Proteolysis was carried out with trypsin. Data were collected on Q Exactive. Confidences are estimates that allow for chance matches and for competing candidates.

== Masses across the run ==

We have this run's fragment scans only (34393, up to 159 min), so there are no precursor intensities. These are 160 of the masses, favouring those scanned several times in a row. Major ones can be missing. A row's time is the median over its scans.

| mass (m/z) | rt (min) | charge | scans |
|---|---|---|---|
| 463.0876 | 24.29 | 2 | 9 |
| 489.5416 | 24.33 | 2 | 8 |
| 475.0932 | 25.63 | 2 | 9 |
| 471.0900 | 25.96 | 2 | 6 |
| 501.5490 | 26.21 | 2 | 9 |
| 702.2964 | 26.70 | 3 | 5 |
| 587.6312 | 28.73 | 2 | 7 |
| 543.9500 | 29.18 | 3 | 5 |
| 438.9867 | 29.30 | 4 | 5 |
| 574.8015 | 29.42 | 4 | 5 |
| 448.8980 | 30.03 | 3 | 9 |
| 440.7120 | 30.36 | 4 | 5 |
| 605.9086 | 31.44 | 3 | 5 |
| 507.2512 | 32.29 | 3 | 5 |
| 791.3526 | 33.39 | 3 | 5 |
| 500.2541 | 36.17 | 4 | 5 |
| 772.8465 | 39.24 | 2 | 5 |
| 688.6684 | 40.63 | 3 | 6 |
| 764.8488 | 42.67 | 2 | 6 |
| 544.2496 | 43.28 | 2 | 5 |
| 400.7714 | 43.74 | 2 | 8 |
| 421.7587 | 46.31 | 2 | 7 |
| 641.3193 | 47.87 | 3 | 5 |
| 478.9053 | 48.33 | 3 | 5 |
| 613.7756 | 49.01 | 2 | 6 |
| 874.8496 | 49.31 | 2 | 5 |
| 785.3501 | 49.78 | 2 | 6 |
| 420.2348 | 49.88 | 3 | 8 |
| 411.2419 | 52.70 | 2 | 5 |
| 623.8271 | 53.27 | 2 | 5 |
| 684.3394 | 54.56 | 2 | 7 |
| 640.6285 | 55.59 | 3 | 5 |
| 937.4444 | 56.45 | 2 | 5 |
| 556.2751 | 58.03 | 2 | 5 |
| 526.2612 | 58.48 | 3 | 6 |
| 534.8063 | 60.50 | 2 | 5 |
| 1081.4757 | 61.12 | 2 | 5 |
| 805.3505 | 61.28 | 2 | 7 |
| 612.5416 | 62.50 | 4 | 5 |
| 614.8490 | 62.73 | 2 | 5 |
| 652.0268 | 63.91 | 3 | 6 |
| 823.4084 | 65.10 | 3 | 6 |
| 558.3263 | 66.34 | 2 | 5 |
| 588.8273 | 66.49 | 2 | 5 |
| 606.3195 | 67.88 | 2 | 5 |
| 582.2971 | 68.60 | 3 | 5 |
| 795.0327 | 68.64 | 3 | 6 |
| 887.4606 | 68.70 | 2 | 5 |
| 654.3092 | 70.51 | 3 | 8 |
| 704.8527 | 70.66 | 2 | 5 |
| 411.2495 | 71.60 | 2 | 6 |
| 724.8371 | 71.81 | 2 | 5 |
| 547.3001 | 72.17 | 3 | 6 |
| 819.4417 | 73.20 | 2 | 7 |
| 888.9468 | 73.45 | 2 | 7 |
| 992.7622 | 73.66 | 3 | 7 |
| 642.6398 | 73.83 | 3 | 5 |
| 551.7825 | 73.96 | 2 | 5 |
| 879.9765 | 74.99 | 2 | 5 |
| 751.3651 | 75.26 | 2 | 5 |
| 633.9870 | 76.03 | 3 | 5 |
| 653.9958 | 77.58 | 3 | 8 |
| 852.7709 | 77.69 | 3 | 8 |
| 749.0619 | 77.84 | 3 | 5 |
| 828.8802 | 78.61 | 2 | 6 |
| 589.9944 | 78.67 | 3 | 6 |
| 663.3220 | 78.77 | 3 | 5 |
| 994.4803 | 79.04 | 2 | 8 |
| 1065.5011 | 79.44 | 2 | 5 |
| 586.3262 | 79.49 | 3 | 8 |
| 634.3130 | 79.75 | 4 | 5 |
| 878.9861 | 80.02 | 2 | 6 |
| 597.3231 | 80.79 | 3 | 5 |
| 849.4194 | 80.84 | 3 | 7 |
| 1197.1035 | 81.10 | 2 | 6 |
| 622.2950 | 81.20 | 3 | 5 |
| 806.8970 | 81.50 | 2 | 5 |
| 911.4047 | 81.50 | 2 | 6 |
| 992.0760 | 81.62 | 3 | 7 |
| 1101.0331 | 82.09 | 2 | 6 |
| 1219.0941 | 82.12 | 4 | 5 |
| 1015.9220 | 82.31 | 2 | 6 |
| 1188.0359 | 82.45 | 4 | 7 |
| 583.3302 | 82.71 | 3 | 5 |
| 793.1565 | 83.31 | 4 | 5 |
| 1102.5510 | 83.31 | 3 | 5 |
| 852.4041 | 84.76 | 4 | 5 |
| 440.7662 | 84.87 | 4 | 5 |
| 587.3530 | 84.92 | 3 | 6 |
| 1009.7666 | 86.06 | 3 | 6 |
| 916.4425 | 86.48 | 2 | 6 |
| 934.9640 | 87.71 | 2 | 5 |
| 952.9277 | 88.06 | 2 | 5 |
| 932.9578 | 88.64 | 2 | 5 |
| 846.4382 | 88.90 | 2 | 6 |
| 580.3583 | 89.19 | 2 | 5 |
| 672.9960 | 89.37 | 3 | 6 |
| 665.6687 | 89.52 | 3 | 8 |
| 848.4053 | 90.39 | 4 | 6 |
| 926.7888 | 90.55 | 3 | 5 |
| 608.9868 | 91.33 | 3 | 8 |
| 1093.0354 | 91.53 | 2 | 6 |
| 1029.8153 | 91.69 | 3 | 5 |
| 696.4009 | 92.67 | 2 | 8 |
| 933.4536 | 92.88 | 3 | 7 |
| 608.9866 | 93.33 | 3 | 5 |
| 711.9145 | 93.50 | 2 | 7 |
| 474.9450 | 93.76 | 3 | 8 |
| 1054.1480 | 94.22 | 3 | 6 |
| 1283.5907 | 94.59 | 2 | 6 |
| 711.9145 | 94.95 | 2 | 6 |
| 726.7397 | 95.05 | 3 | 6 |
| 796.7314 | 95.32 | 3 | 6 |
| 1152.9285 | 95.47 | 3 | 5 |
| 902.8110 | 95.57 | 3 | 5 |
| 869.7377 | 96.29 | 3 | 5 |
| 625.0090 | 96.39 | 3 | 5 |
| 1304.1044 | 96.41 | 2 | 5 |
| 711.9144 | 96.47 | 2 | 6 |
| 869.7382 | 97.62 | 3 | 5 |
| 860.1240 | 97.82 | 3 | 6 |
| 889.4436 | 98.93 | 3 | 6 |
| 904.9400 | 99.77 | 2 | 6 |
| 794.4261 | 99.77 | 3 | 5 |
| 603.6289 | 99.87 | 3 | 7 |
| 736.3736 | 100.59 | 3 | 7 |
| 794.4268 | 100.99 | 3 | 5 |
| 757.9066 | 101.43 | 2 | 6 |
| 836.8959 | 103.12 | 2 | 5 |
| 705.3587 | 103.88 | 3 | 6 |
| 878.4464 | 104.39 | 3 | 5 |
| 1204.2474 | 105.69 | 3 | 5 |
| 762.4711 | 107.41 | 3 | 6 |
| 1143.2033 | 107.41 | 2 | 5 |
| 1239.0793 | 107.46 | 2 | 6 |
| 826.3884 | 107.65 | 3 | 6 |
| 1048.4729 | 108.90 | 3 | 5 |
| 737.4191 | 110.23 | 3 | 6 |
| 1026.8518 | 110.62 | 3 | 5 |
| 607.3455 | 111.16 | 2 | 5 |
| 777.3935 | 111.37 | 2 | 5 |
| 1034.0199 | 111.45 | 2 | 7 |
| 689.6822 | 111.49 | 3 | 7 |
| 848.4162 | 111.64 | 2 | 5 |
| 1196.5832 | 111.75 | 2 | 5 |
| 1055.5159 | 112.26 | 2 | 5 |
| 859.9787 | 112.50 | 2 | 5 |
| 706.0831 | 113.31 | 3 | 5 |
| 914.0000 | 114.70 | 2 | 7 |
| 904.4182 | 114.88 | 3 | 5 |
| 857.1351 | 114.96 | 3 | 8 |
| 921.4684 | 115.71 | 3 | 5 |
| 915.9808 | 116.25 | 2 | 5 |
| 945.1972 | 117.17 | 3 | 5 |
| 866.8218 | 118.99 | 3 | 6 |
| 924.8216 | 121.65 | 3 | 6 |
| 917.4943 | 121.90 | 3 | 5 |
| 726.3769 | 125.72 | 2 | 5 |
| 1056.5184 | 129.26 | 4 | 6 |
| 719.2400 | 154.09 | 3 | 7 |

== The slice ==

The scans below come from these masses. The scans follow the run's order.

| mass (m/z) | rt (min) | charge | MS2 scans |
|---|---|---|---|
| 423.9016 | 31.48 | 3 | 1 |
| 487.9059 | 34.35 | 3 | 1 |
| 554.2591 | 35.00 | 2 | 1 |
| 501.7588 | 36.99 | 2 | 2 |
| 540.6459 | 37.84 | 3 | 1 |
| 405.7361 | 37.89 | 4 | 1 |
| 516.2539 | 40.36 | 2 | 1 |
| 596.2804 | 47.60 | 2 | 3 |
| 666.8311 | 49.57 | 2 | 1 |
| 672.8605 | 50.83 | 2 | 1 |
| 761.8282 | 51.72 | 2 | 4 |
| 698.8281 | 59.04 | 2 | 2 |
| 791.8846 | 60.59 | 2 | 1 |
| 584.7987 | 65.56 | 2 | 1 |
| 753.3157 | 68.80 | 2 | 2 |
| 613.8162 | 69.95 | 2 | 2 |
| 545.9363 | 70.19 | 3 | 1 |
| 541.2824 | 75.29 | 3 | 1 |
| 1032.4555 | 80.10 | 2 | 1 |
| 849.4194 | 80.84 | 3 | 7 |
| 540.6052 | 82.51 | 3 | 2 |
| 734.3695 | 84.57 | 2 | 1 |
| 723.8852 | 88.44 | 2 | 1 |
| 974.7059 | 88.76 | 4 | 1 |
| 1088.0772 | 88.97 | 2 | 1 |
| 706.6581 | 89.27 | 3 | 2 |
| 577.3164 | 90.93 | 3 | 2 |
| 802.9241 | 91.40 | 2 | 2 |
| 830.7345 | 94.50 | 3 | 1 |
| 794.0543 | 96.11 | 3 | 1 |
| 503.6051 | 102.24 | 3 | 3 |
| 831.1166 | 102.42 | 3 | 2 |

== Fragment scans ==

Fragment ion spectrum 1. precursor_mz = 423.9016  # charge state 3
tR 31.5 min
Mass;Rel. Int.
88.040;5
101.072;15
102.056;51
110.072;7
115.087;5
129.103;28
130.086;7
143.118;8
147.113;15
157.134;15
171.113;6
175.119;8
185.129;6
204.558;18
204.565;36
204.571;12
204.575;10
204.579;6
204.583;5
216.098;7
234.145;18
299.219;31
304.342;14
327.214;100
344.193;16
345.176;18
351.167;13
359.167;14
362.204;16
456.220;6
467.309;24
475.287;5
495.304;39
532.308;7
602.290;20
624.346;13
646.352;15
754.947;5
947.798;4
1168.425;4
Proposed peptides:
- RGIPAENGIQSK: 99%
Peak annotations: 147.113 y1+; 234.145 y2+; 362.204 y3+; 475.287 y4+; 532.308 y5+; 646.352 y6+; 327.214 b3+; 495.304 b5+; 624.346 b6+; 129.103 y1-H2O+; 130.086 y1-NH3+; 344.193 y3-H2O+; 345.176 y3-NH3+; 299.219 a3+; 467.309 a5+; 143.118 int. GI-CO; 171.113 int. GI; 216.098 int. QS; 101.072 immonium Q; 102.056 immonium E

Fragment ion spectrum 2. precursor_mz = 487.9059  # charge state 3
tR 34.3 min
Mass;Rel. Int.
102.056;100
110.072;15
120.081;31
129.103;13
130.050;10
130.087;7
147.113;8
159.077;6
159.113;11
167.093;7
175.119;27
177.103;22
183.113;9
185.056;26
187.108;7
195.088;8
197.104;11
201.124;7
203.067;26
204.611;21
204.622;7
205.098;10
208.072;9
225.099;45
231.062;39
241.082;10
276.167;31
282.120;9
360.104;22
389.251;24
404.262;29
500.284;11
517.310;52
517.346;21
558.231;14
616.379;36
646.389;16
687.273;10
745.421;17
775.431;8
Proposed peptides:
- SHGFEEEEITRK: 99%
Peak annotations: 147.113 y1+; 404.262 y3+; 517.346 y4+; 646.389 y5+; 775.431 y6+; 225.099 b2+; 282.120 b3+; 558.231 b5+; 687.273 b6+; 129.103 y1-H2O+; 130.087 y1-NH3+; 197.104 a2+; 500.284 int. EITR; 102.056 immonium E; 110.072 immonium H; 120.081 immonium F

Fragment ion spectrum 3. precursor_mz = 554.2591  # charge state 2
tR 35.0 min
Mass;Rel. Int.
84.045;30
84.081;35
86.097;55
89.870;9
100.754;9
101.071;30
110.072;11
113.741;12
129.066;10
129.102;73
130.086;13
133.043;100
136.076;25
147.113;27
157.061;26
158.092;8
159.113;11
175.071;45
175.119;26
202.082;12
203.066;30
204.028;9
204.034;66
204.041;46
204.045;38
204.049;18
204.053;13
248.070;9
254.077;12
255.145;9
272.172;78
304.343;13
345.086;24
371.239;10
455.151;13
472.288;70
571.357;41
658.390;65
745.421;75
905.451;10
Proposed peptides:
- DSC[Carbamidomethyl]SSVTVPR: 99%
Peak annotations: 175.119 y1+; 272.172 y2+; 371.239 y3+; 472.288 y4+; 571.357 y5+; 658.390 y6+; 745.421 y7+; 905.451 y8+; 203.066 b2+; 158.092 y1-NH3+; 255.145 y2-NH3+; 345.086 b3-H2O+; 175.071 a2+; 248.070 int. SC[Carbamidomethyl]; 133.043 immonium C(cam)

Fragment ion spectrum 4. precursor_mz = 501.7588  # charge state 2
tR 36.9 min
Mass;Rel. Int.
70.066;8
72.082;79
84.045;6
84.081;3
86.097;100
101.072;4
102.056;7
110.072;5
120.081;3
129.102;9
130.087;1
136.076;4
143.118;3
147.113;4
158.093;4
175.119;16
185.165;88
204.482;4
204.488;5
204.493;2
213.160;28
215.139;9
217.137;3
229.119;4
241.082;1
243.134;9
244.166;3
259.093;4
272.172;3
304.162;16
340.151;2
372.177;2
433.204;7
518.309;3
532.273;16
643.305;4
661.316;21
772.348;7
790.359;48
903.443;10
Proposed peptides:
- VLEEVEER: 99%
Peak annotations: 175.119 y1+; 304.162 y2+; 433.204 y3+; 532.273 y4+; 661.316 y5+; 790.359 y6+; 903.443 y7+; 213.160 b2+; 158.093 y1-NH3+; 643.305 y5-H2O+; 772.348 y6-H2O+; 185.165 a2+; 215.139 int. LE-CO; 229.119 int. EV; 241.082 int. EE-H2O; 243.134 int. LE; 259.093 int. EE; 372.177 int. LEE; 72.082 immonium V; 84.045 immonium E-H2O; 86.097 immonium L/I; 102.056 immonium E

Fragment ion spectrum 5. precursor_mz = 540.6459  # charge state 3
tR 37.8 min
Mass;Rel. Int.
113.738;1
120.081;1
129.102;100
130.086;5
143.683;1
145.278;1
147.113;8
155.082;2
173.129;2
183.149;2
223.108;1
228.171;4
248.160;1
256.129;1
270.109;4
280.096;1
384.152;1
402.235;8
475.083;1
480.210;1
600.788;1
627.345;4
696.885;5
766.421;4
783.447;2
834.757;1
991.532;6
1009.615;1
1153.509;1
Proposed peptides:
- VKPGDNLLRPQPGTK: 99%
Peak annotations: 147.113 y1+; 248.160 y2+; 402.235 y4+; 627.345 y6+; 783.447 y7+; 1009.615 y9+; 696.885 y13++; 228.171 b2+; 129.102 y1-H2O+; 130.086 y1-NH3+; 766.421 y7-NH3+; 256.129 int. PGT; 270.109 int. PGD; 384.152 int. PGDN

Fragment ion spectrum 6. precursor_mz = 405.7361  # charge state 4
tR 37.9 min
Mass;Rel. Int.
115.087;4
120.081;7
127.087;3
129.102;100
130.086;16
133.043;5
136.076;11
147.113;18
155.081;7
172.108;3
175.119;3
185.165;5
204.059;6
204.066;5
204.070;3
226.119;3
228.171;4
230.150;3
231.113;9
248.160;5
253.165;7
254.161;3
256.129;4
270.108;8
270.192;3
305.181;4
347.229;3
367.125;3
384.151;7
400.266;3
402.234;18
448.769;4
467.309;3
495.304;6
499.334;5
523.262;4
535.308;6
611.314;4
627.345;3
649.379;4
Same neutral mass as scan 5, in a different charge state and at about the same time. Shared peaks include scan 5's b2+, y1+, y2+, y4+ and y6+.
Proposed peptides:
- VKPGDNLLRPQPGTK: 99%
Peak annotations: 147.113 y1+; 248.160 y2+; 305.181 y3+; 402.234 y4+; 627.345 y6+; 448.769 y8++; 228.171 b2+; 611.314 b6+; 129.102 y1-H2O+; 130.086 y1-NH3+; 230.150 y2-H2O+; 649.379 b12-H2O++; 256.129 int. PGT; 270.108 int. PGD; 384.151 int. PGDN; 495.304 int. LRPQ

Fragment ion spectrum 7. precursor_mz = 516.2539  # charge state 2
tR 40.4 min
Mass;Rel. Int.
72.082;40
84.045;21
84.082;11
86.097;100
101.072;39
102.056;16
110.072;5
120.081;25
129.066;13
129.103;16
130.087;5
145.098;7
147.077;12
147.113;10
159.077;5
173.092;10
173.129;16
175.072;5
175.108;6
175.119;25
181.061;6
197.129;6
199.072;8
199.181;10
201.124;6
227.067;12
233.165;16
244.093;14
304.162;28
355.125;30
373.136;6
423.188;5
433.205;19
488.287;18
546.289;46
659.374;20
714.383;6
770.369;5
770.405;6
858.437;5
Proposed peptides:
- EDQILEER: 99%
Peak annotations: 175.119 y1+; 304.162 y2+; 433.205 y3+; 546.289 y4+; 659.374 y5+; 373.136 b3+; 770.405 y6-NH3+; 227.067 b2-H2O+; 355.125 b3-H2O+; 102.056 a1+; 244.093 int. DQ; 84.045 immonium E-H2O; 86.097 immonium L/I; 101.072 immonium Q

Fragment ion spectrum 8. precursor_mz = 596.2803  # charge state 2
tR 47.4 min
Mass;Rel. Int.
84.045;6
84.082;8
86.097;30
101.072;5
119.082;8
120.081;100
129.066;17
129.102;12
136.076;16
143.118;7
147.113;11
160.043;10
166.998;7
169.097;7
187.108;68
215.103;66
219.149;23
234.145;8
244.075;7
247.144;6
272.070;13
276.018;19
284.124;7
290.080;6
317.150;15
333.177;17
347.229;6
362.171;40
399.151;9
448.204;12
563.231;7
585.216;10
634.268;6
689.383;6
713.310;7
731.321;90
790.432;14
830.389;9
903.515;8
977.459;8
Proposed peptides:
- DVFVPADDGEK: 99%
Peak annotations: 147.113 y1+; 333.177 y3+; 448.204 y4+; 563.231 y5+; 634.268 y6+; 731.321 y7+; 830.389 y8+; 977.459 y9+; 215.103 b2+; 362.171 b3+; 129.102 y1-H2O+; 713.310 y7-H2O+; 187.108 a2+; 169.097 int. PA; 219.149 int. VF-CO; 247.144 int. VF; 284.124 int. PAD; 399.151 int. PADD; 585.216 int. PADDGE; 84.045 immonium E-H2O; 84.082 immonium K-NH3; 120.081 immonium F

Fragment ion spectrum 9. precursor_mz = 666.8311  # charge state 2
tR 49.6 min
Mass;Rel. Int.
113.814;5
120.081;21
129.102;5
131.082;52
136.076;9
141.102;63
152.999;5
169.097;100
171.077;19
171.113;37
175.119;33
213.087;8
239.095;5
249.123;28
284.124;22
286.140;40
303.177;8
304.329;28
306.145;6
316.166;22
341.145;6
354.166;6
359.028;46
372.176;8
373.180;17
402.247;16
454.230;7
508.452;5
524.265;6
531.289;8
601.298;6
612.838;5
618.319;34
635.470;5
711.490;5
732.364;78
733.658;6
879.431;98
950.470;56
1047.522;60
Proposed peptides:
- LGDPAFNSEVQR: 99%
Peak annotations: 175.119 y1+; 303.177 y2+; 402.247 y3+; 531.289 y4+; 618.319 y5+; 732.364 y6+; 879.431 y7+; 950.470 y8+; 1047.522 y9+; 524.265 y9++; 171.113 b2+; 286.140 b3+; 454.230 b5+; 601.298 b6+; 141.102 int. PA-CO; 169.097 int. PA; 213.087 int. DP; 284.124 int. DPA; 316.166 int. PAF; 341.145 int. GDPA; 120.081 immonium F

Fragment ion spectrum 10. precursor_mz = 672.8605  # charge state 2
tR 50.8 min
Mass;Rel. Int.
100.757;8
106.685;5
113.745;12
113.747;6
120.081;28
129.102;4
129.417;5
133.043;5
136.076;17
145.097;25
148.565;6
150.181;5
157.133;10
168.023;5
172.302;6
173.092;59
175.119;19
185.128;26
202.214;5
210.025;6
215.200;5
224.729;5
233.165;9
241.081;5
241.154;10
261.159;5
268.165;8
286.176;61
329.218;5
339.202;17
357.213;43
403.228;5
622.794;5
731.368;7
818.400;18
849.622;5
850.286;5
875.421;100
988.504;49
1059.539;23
Proposed peptides: no peptide assigned

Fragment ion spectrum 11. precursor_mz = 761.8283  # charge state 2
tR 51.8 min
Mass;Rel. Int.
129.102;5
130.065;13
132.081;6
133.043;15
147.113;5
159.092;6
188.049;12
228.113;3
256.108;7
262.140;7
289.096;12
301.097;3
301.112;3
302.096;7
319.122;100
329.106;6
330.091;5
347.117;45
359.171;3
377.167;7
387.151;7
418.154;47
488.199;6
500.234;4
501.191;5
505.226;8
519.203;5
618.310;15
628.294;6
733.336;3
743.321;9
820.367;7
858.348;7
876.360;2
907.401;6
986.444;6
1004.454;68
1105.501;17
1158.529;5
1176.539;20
Proposed peptides:
- C[Carbamidomethyl]WATPSSDLQDDK: 99%
Peak annotations: 147.113 y1+; 262.140 y2+; 377.167 y3+; 505.226 y4+; 618.310 y5+; 733.336 y6+; 820.367 y7+; 907.401 y8+; 1004.454 y9+; 1105.501 y10+; 1176.539 y11+; 347.117 b2+; 418.154 b3+; 519.203 b4+; 129.102 y1-H2O+; 488.199 y4-NH3+; 986.444 y9-H2O+; 1158.529 y11-H2O+; 329.106 b2-H2O+; 501.191 b4-H2O+; 133.043 a1+; 319.122 a2+; 359.171 int. WAT; 387.151 int. PSSD; 500.234 int. PSSDL; 628.294 int. PSSDLQ; 159.092 immonium W

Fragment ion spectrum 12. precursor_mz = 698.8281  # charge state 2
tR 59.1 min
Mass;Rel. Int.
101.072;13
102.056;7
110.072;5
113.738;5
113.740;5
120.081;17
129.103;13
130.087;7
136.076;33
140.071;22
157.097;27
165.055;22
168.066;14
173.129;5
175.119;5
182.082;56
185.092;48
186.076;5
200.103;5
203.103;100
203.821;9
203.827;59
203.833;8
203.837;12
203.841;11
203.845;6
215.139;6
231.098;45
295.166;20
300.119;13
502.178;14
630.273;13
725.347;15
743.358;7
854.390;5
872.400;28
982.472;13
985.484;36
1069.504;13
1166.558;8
Proposed peptides:
- TEPSDSDKLELY: 90%
Peak annotations: 182.082 y1+; 295.166 y2+; 982.472 y8+; 1069.504 y9+; 1166.558 y10+; 231.098 b2+; 203.103 a2+; 300.119 int. PSD; 502.178 int. PSDSD; 630.273 int. PSDSDK; 102.056 immonium E; 136.076 immonium Y

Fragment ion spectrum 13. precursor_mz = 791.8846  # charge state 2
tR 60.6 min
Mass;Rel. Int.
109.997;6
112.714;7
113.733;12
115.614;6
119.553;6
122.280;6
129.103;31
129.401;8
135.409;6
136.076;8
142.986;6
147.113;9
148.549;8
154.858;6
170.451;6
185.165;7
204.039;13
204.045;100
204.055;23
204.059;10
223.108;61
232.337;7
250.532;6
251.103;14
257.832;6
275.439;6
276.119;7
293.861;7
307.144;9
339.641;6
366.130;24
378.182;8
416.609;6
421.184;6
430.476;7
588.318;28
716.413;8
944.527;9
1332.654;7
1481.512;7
Proposed peptides: unknown

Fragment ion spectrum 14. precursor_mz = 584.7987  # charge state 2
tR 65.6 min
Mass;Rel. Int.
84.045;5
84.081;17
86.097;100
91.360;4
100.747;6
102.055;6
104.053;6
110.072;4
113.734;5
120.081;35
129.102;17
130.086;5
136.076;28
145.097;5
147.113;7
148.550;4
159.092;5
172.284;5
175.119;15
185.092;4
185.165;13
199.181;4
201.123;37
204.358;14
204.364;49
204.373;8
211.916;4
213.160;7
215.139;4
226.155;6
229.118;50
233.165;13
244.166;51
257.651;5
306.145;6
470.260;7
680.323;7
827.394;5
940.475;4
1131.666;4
Proposed peptides:
- VELFGTYDPK: 99%
Peak annotations: 147.113 y1+; 244.166 y2+; 680.323 y6+; 827.394 y7+; 940.475 y8+; 229.118 b2+; 129.102 y1-H2O+; 130.086 y1-NH3+; 226.155 y2-H2O+; 201.123 a2+; 306.145 int. FGT; 84.045 immonium E-H2O; 84.081 immonium K-NH3; 86.097 immonium L/I; 102.055 immonium E; 120.081 immonium F; 136.076 immonium Y

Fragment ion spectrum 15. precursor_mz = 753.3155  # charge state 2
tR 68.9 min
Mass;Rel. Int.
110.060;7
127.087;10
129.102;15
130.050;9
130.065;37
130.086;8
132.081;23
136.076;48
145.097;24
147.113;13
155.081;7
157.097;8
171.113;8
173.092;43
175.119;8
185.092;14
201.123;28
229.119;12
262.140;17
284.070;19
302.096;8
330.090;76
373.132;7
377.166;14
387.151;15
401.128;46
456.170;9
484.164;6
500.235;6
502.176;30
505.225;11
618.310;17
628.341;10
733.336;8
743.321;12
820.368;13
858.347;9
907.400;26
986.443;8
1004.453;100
Compared with scan 11, the neutral mass is about 17.03 Da lighter. The peaks in common include that scan's y2+, y3+, y4+, y5+, y6+, y7+, y8+ and y9+. Moved by the same mass: scan 11's b2+ to 330.090, b3+ to 401.128, b4+ to 502.176.
Proposed peptides:
- C[Pyro-carbamidomethyl]WATPSSDLQDDK: 75%
Peak annotations: 147.113 y1+; 262.140 y2+; 377.166 y3+; 505.225 y4+; 618.310 y5+; 733.336 y6+; 820.368 y7+; 907.400 y8+; 1004.453 y9+; 330.090 b2+; 401.128 b3+; 502.176 b4+; 129.102 y1-H2O+; 130.086 y1-NH3+; 986.443 y9-H2O+; 484.164 b4-H2O+; 302.096 a2+; 373.132 a3+; 145.097 int. AT-CO; 155.081 int. AT-H2O; 157.097 int. PS-CO; 173.092 int. AT; 185.092 int. PS; 201.123 int. DL-CO; 229.119 int. DL; 387.151 int. PSSD; 500.235 int. PSSDL

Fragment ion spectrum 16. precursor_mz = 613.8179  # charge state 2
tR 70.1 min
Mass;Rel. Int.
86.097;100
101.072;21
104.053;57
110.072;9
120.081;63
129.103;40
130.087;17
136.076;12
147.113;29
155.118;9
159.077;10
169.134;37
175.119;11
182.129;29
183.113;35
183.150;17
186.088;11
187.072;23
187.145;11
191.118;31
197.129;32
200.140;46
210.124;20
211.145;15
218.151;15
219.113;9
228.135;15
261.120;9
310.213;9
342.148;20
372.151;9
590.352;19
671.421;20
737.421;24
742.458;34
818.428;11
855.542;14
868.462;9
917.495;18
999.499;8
Proposed peptides:
- QVMMFSATLAK: 99%
Peak annotations: 147.113 y1+; 218.151 y2+; 590.352 y6+; 737.421 y7+; 868.462 y8+; 999.499 y9+; 228.135 b2+; 129.103 y1-H2O+; 130.087 y1-NH3+; 210.124 b2-H2O+; 342.148 b3-NH3+; 101.072 a1+; 200.140 a2+; 159.077 int. SA; 86.097 immonium L/I; 104.053 immonium M; 120.081 immonium F

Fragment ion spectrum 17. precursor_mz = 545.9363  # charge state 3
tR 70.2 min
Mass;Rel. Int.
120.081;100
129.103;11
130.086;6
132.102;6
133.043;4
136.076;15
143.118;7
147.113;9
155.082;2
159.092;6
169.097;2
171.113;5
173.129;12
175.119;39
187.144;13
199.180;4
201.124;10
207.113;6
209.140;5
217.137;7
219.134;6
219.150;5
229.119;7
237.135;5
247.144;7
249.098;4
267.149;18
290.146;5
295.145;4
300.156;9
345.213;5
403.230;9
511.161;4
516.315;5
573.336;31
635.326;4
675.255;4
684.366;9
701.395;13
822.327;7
Proposed peptides:
- FFQHM[Oxidation]DIQGLLDR: 99%
Peak annotations: 175.119 y1+; 290.146 y2+; 403.230 y3+; 516.315 y4+; 573.336 y5+; 701.395 y6+; 295.145 b2+; 822.327 b6+; 684.366 y6-NH3+; 267.149 a2+; 143.118 int. GL-CO; 171.113 int. GL; 201.124 int. DI-CO; 229.119 int. DI; 120.081 immonium F

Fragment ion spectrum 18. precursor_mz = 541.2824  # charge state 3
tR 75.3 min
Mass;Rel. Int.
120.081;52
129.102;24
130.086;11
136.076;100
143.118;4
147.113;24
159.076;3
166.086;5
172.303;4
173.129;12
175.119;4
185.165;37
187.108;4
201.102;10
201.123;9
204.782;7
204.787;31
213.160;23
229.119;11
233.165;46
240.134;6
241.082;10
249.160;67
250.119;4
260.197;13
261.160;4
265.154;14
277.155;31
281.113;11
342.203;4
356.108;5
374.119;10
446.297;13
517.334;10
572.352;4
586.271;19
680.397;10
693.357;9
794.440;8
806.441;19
Proposed peptides:
- IVEEDIENYASVIK: 99%
Peak annotations: 147.113 y1+; 260.197 y2+; 446.297 y4+; 517.334 y5+; 680.397 y6+; 794.440 y7+; 213.160 b2+; 342.203 b3+; 586.271 b5+; 129.102 y1-H2O+; 130.086 y1-NH3+; 185.165 a2+; 356.108 int. EED-H2O; 374.119 int. EED; 136.076 immonium Y

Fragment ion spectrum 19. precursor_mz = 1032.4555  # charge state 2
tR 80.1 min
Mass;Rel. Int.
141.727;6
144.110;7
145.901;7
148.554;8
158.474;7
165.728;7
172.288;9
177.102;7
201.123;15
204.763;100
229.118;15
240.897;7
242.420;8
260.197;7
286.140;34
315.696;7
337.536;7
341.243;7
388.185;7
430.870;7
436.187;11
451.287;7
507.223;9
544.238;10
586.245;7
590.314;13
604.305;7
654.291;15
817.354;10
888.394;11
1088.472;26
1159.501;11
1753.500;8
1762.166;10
Proposed peptides:
- DLGFSEQQAAEAYFAC[Carbamidomethyl]EK: 99%
Peak annotations: 436.187 y3+; 507.223 y4+; 654.291 y5+; 817.354 y6+; 888.394 y7+; 1088.472 y9+; 1159.501 y10+; 229.118 b2+; 286.140 b3+; 201.123 a2+

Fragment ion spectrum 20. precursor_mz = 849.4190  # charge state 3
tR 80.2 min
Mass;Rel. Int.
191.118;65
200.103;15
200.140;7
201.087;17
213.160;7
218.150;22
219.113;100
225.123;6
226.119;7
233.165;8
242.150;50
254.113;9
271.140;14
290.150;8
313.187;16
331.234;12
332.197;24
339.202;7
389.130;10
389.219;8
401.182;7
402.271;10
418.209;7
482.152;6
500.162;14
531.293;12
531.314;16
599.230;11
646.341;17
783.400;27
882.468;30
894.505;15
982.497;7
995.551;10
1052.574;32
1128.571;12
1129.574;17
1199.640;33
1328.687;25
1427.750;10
Proposed peptides:
- AFIQAAEGTDDVEFGIVHDEALAK: 99%
Peak annotations: 218.150 y2+; 331.234 y3+; 402.271 y4+; 531.314 y5+; 646.341 y6+; 783.400 y7+; 882.468 y8+; 995.551 y9+; 1052.574 y10+; 1199.640 y11+; 1328.687 y12+; 1427.750 y13+; 219.113 b2+; 332.197 b3+; 531.293 b5+; 200.140 y2-H2O+; 191.118 a2+; 200.103 int. QA; 201.087 int. AE; 213.160 int. IV; 242.150 int. IQ; 271.140 int. QAA; 313.187 int. IQA; 389.130 int. GTDD; 389.219 int. FIQ

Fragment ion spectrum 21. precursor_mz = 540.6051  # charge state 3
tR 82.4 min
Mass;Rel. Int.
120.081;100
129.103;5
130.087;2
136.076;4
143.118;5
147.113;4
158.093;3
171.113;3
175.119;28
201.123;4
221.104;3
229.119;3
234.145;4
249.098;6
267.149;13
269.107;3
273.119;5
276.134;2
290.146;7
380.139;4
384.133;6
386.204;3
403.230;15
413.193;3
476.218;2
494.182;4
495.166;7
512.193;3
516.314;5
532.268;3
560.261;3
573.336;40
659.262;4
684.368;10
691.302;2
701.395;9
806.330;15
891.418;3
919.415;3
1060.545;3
Against scan 17, the neutral mass is about 15.99 Da lighter. Recurring here: scan 17's y1+, y2+, y3+, y4+, y5+ and y6+. Moved by the same mass: that scan's b6+ to 806.330.
Proposed peptides:
- FFQHMDIQGLLDR: 99%
Peak annotations: 175.119 y1+; 290.146 y2+; 403.230 y3+; 516.314 y4+; 573.336 y5+; 701.395 y6+; 1060.545 y9+; 560.261 b4+; 691.302 b5+; 806.330 b6+; 919.415 b7+; 158.093 y1-NH3+; 273.119 y2-NH3+; 386.204 y3-NH3+; 684.368 y6-NH3+; 267.149 a2+; 532.268 a4+; 891.418 a7+; 143.118 int. GL-CO; 171.113 int. GL; 201.123 int. DI-CO; 229.119 int. DI; 269.107 int. HM; 276.134 int. FQ; 384.133 int. HMD; 413.193 int. FQH; 512.193 int. QHMD; 120.081 immonium F

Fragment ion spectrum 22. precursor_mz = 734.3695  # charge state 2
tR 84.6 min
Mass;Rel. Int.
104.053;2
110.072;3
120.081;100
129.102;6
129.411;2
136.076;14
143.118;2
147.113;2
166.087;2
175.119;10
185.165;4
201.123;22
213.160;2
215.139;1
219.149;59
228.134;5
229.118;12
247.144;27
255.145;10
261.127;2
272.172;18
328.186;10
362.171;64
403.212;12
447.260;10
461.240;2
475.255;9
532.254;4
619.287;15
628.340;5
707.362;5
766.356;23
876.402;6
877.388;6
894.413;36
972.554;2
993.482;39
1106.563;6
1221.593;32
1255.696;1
Proposed peptides:
- FVDIVQFSEMPR: 99%
Peak annotations: 175.119 y1+; 272.172 y2+; 403.212 y3+; 532.254 y4+; 619.287 y5+; 766.356 y6+; 894.413 y7+; 993.482 y8+; 1106.563 y9+; 1221.593 y10+; 247.144 b2+; 362.171 b3+; 475.255 b4+; 255.145 y2-NH3+; 876.402 y7-H2O+; 877.388 y7-NH3+; 219.149 a2+; 447.260 a4+; 185.165 int. IV-CO; 201.123 int. DI-CO; 213.160 int. IV; 228.134 int. VQ; 229.118 int. DI; 328.186 int. VDI; 104.053 immonium M; 120.081 immonium F

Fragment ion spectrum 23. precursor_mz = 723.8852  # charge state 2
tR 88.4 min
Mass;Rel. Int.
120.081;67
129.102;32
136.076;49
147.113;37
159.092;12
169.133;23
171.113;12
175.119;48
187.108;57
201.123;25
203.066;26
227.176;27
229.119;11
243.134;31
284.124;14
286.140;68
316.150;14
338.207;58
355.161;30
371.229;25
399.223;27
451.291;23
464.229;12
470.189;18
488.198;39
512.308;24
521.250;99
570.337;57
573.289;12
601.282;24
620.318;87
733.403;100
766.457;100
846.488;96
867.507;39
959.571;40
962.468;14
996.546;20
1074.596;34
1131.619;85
Proposed peptides:
- SDIGDILLVGGMTR: 99%
Peak annotations: 175.119 y1+; 464.229 y4+; 521.250 y5+; 620.318 y6+; 733.403 y7+; 846.488 y8+; 959.571 y9+; 1074.596 y10+; 1131.619 y11+; 203.066 b2+; 316.150 b3+; 488.198 b5+; 601.282 b6+; 355.161 b4-H2O+; 470.189 b5-H2O+; 573.289 a6+; 171.113 int. IG; 201.123 int. DI-CO; 227.176 int. IL; 229.119 int. DI; 286.140 int. DIG; 399.223 int. IGDI

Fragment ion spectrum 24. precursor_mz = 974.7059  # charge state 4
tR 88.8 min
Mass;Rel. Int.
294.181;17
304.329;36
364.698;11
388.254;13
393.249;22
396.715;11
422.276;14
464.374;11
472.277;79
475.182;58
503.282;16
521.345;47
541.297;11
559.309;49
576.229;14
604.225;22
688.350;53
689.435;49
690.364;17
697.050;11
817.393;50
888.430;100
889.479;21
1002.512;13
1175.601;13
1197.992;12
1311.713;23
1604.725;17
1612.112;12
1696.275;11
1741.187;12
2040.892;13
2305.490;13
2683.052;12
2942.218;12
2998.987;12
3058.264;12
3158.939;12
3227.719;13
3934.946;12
Proposed peptides:
- KPPVVPAPGGC[Carbamidomethyl]GGIFTDASHC[Carbamidomethyl]WPFDDEIAEESPDLK: 90%
Peak annotations: 472.277 y4+; 559.309 y5+; 688.350 y6+; 817.393 y7+; 888.430 y8+; 1604.725 y14+; 422.276 b4+; 521.345 b5+; 689.435 b7+; 541.297 y5-H2O+; 294.181 int. PPV; 393.249 int. PPVV; 475.182 int. PFDD; 604.225 int. PFDDE

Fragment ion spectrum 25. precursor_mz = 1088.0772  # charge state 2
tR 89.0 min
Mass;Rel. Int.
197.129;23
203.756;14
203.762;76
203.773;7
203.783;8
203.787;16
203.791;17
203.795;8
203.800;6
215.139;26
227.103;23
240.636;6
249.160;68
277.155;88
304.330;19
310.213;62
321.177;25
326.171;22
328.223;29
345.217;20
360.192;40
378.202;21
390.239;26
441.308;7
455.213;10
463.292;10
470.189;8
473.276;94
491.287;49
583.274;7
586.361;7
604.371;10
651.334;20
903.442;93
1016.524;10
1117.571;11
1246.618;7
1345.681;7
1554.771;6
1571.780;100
Proposed peptides:
- IYITLPEVETLPEENISSK: 99%
Peak annotations: 321.177 y3+; 903.442 y8+; 1016.524 y9+; 1117.571 y10+; 1246.618 y11+; 1345.681 y12+; 1571.780 y14+; 277.155 b2+; 390.239 b3+; 491.287 b4+; 604.371 b5+; 473.276 b4-H2O+; 586.361 b5-H2O+; 249.160 a2+; 463.292 a4+; 197.129 int. IT-H2O; 215.139 int. IT; 227.103 int. PE; 310.213 int. ITL-H2O; 326.171 int. PEV; 328.223 int. ITL; 360.192 int. YIT-H2O; 378.202 int. YIT; 455.213 int. PEVE; 470.189 int. PEEN; 583.274 int. PEENI

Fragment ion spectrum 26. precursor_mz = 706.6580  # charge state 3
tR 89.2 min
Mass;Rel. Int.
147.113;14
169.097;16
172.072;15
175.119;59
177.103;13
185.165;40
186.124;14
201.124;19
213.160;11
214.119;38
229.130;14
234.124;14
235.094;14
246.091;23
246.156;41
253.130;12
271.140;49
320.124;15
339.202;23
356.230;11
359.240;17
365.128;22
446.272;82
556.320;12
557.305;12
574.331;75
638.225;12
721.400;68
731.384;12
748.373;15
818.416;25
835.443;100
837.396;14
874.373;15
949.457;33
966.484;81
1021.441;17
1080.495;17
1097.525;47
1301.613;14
Proposed peptides: unidentified

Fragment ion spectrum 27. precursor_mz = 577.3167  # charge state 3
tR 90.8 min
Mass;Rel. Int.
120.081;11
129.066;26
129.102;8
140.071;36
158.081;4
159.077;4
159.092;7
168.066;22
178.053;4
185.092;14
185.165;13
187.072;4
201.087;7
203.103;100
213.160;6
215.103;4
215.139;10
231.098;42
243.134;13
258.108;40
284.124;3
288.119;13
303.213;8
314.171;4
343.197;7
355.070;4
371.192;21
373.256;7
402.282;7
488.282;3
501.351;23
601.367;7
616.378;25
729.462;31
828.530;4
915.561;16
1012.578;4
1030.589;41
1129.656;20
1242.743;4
Proposed peptides:
- TEGAELVDSVLDVVRK: 99%
Peak annotations: 303.213 y2+; 402.282 y3+; 501.351 y4+; 616.378 y5+; 729.462 y6+; 828.530 y7+; 915.561 y8+; 1030.589 y9+; 1129.656 y10+; 1242.743 y11+; 231.098 b2+; 288.119 b3+; 129.102 y1-H2O+; 1012.578 y9-H2O+; 203.103 a2+; 129.066 int. GA; 159.077 int. EG-CO; 185.165 int. LV-CO; 187.072 int. EG; 201.087 int. AE; 213.160 int. LV; 215.103 int. VD; 215.139 int. EL-CO; 243.134 int. EL; 258.108 int. EGA; 314.171 int. AEL; 371.192 int. GAEL

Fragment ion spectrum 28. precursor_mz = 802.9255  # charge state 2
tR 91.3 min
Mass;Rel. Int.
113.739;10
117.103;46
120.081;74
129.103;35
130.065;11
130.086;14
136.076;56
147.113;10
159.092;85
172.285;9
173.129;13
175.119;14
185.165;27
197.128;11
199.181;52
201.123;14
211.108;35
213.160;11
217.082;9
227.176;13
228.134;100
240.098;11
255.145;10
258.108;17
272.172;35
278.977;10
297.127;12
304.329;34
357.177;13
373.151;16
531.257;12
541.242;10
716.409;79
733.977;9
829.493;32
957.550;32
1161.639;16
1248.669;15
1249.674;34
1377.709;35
Proposed peptides:
- VQESGFQLPSFLPR: 99%
Peak annotations: 175.119 y1+; 272.172 y2+; 716.409 y6+; 829.493 y7+; 957.550 y8+; 1161.639 y10+; 1248.669 y11+; 1377.709 y12+; 228.134 b2+; 357.177 b3+; 255.145 y2-NH3+; 211.108 b2-NH3+; 217.082 int. ES; 240.098 int. QE-H2O; 258.108 int. QE; 120.081 immonium F

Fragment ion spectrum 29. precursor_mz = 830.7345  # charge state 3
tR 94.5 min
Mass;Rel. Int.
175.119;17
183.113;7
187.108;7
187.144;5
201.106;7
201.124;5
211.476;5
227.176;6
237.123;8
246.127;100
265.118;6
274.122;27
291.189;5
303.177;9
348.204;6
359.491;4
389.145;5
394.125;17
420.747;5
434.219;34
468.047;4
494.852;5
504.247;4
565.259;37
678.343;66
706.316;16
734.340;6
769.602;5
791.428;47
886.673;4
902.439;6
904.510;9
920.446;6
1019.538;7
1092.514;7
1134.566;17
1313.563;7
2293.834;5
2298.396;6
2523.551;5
Proposed peptides:
- C[Carbamidomethyl]IPIHNEDLTYDDLLLMMQR: 99%
Peak annotations: 175.119 y1+; 303.177 y2+; 434.219 y3+; 565.259 y4+; 678.343 y5+; 791.428 y6+; 904.510 y7+; 1019.538 y8+; 1134.566 y9+; 274.122 b2+; 1092.514 b9+; 246.127 a2+; 227.176 int. LL; 237.123 int. TY-CO; 265.118 int. TY; 348.204 int. PIH; 394.125 int. YDD; 706.316 int. PIHNED

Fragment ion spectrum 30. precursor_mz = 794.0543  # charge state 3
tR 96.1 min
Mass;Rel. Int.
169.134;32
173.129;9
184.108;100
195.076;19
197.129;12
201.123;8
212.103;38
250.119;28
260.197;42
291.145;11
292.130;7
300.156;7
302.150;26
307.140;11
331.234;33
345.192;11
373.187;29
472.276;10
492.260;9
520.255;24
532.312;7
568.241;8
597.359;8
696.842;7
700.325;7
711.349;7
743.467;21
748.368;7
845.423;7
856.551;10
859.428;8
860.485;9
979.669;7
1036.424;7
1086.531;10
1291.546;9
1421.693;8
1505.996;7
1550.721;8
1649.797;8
Proposed peptides:
- NPPGFAFVEFEDLRDAEDAIK: 90%
Peak annotations: 260.197 y2+; 331.234 y3+; 1421.693 y12+; 711.349 y12++; 1550.721 y13+; 1649.797 y14+; 212.103 b2+; 195.076 b2-NH3+; 291.145 b3-H2O+; 292.130 b3-NH3+; 184.108 a2+; 300.156 int. DAI; 302.150 int. PGF; 373.187 int. PGFA; 520.255 int. PGFAF

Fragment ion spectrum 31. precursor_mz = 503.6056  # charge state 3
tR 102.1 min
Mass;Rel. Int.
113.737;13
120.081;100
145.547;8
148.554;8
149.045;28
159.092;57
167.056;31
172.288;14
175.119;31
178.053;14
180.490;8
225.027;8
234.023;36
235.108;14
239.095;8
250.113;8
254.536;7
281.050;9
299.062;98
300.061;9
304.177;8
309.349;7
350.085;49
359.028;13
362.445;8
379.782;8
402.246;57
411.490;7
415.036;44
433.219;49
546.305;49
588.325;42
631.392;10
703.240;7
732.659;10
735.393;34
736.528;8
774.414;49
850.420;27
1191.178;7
Proposed peptides:
- RFELLDFWNLR: 99%
Peak annotations: 175.119 y1+; 402.246 y3+; 588.325 y4+; 735.393 y5+; 850.420 y6+; 304.177 b2+; 433.219 b3+; 546.305 b4+; 774.414 b6+; 120.081 immonium F; 159.092 immonium W

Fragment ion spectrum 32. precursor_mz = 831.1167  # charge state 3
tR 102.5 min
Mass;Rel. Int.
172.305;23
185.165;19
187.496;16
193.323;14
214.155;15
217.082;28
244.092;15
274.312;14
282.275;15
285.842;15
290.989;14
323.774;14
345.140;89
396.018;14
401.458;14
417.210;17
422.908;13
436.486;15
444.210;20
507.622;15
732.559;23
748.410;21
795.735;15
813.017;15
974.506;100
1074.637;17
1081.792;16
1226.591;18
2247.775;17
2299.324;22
Proposed peptides:
- TDQVIQALVALIHDPEPEHPLR: 90%
Peak annotations: 748.410 y6+; 974.506 y8+; 1226.591 y10+; 217.082 b2+; 345.140 b3+; 444.210 b4+; 244.092 int. DQ

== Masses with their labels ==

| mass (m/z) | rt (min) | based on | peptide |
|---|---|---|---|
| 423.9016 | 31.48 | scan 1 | RGIPAENGIQSK |
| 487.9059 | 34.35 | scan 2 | SHGFEEEEITRK |
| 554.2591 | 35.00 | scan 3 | DSC[Carbamidomethyl]SSVTVPR |
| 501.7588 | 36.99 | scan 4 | VLEEVEER |
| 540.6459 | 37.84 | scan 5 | VKPGDNLLRPQPGTK |
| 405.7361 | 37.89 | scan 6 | VKPGDNLLRPQPGTK |
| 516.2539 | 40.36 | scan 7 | EDQILEER |
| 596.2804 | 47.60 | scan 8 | DVFVPADDGEK |
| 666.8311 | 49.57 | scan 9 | LGDPAFNSEVQR |
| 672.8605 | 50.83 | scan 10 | unknown |
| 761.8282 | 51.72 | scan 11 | C[Carbamidomethyl]WATPSSDLQDDK |
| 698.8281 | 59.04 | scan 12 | TEPSDSDKLELY |
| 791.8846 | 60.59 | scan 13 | unknown |
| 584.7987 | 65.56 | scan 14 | VELFGTYDPK |
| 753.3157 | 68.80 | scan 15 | C[Pyro-carbamidomethyl]WATPSSDLQDDK (uncertain) |
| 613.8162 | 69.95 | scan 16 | QVMMFSATLAK |
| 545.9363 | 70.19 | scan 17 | FFQHM[Oxidation]DIQGLLDR |
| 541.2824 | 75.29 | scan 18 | IVEEDIENYASVIK |
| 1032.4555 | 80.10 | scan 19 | DLGFSEQQAAEAYFAC[Carbamidomethyl]EK |
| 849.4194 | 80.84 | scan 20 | AFIQAAEGTDDVEFGIVHDEALAK |
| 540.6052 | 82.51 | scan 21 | FFQHMDIQGLLDR |
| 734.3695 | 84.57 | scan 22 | FVDIVQFSEMPR |
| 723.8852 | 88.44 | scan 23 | SDIGDILLVGGMTR |
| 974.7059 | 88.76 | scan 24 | KPPVVPAPGGC[Carbamidomethyl]GGIFTDASHC[Carbamidomethyl]WPFDDEIAEESPDLK |
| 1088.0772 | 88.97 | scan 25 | IYITLPEVETLPEENISSK |
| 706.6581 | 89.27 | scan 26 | unknown |
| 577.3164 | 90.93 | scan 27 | TEGAELVDSVLDVVRK |
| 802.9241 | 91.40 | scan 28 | VQESGFQLPSFLPR |
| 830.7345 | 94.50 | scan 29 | C[Carbamidomethyl]IPIHNEDLTYDDLLLMMQR |
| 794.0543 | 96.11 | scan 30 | NPPGFAFVEFEDLRDAEDAIK |
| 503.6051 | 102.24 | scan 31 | RFELLDFWNLR |
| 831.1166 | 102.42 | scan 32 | TDQVIQALVALIHDPEPEHPLR |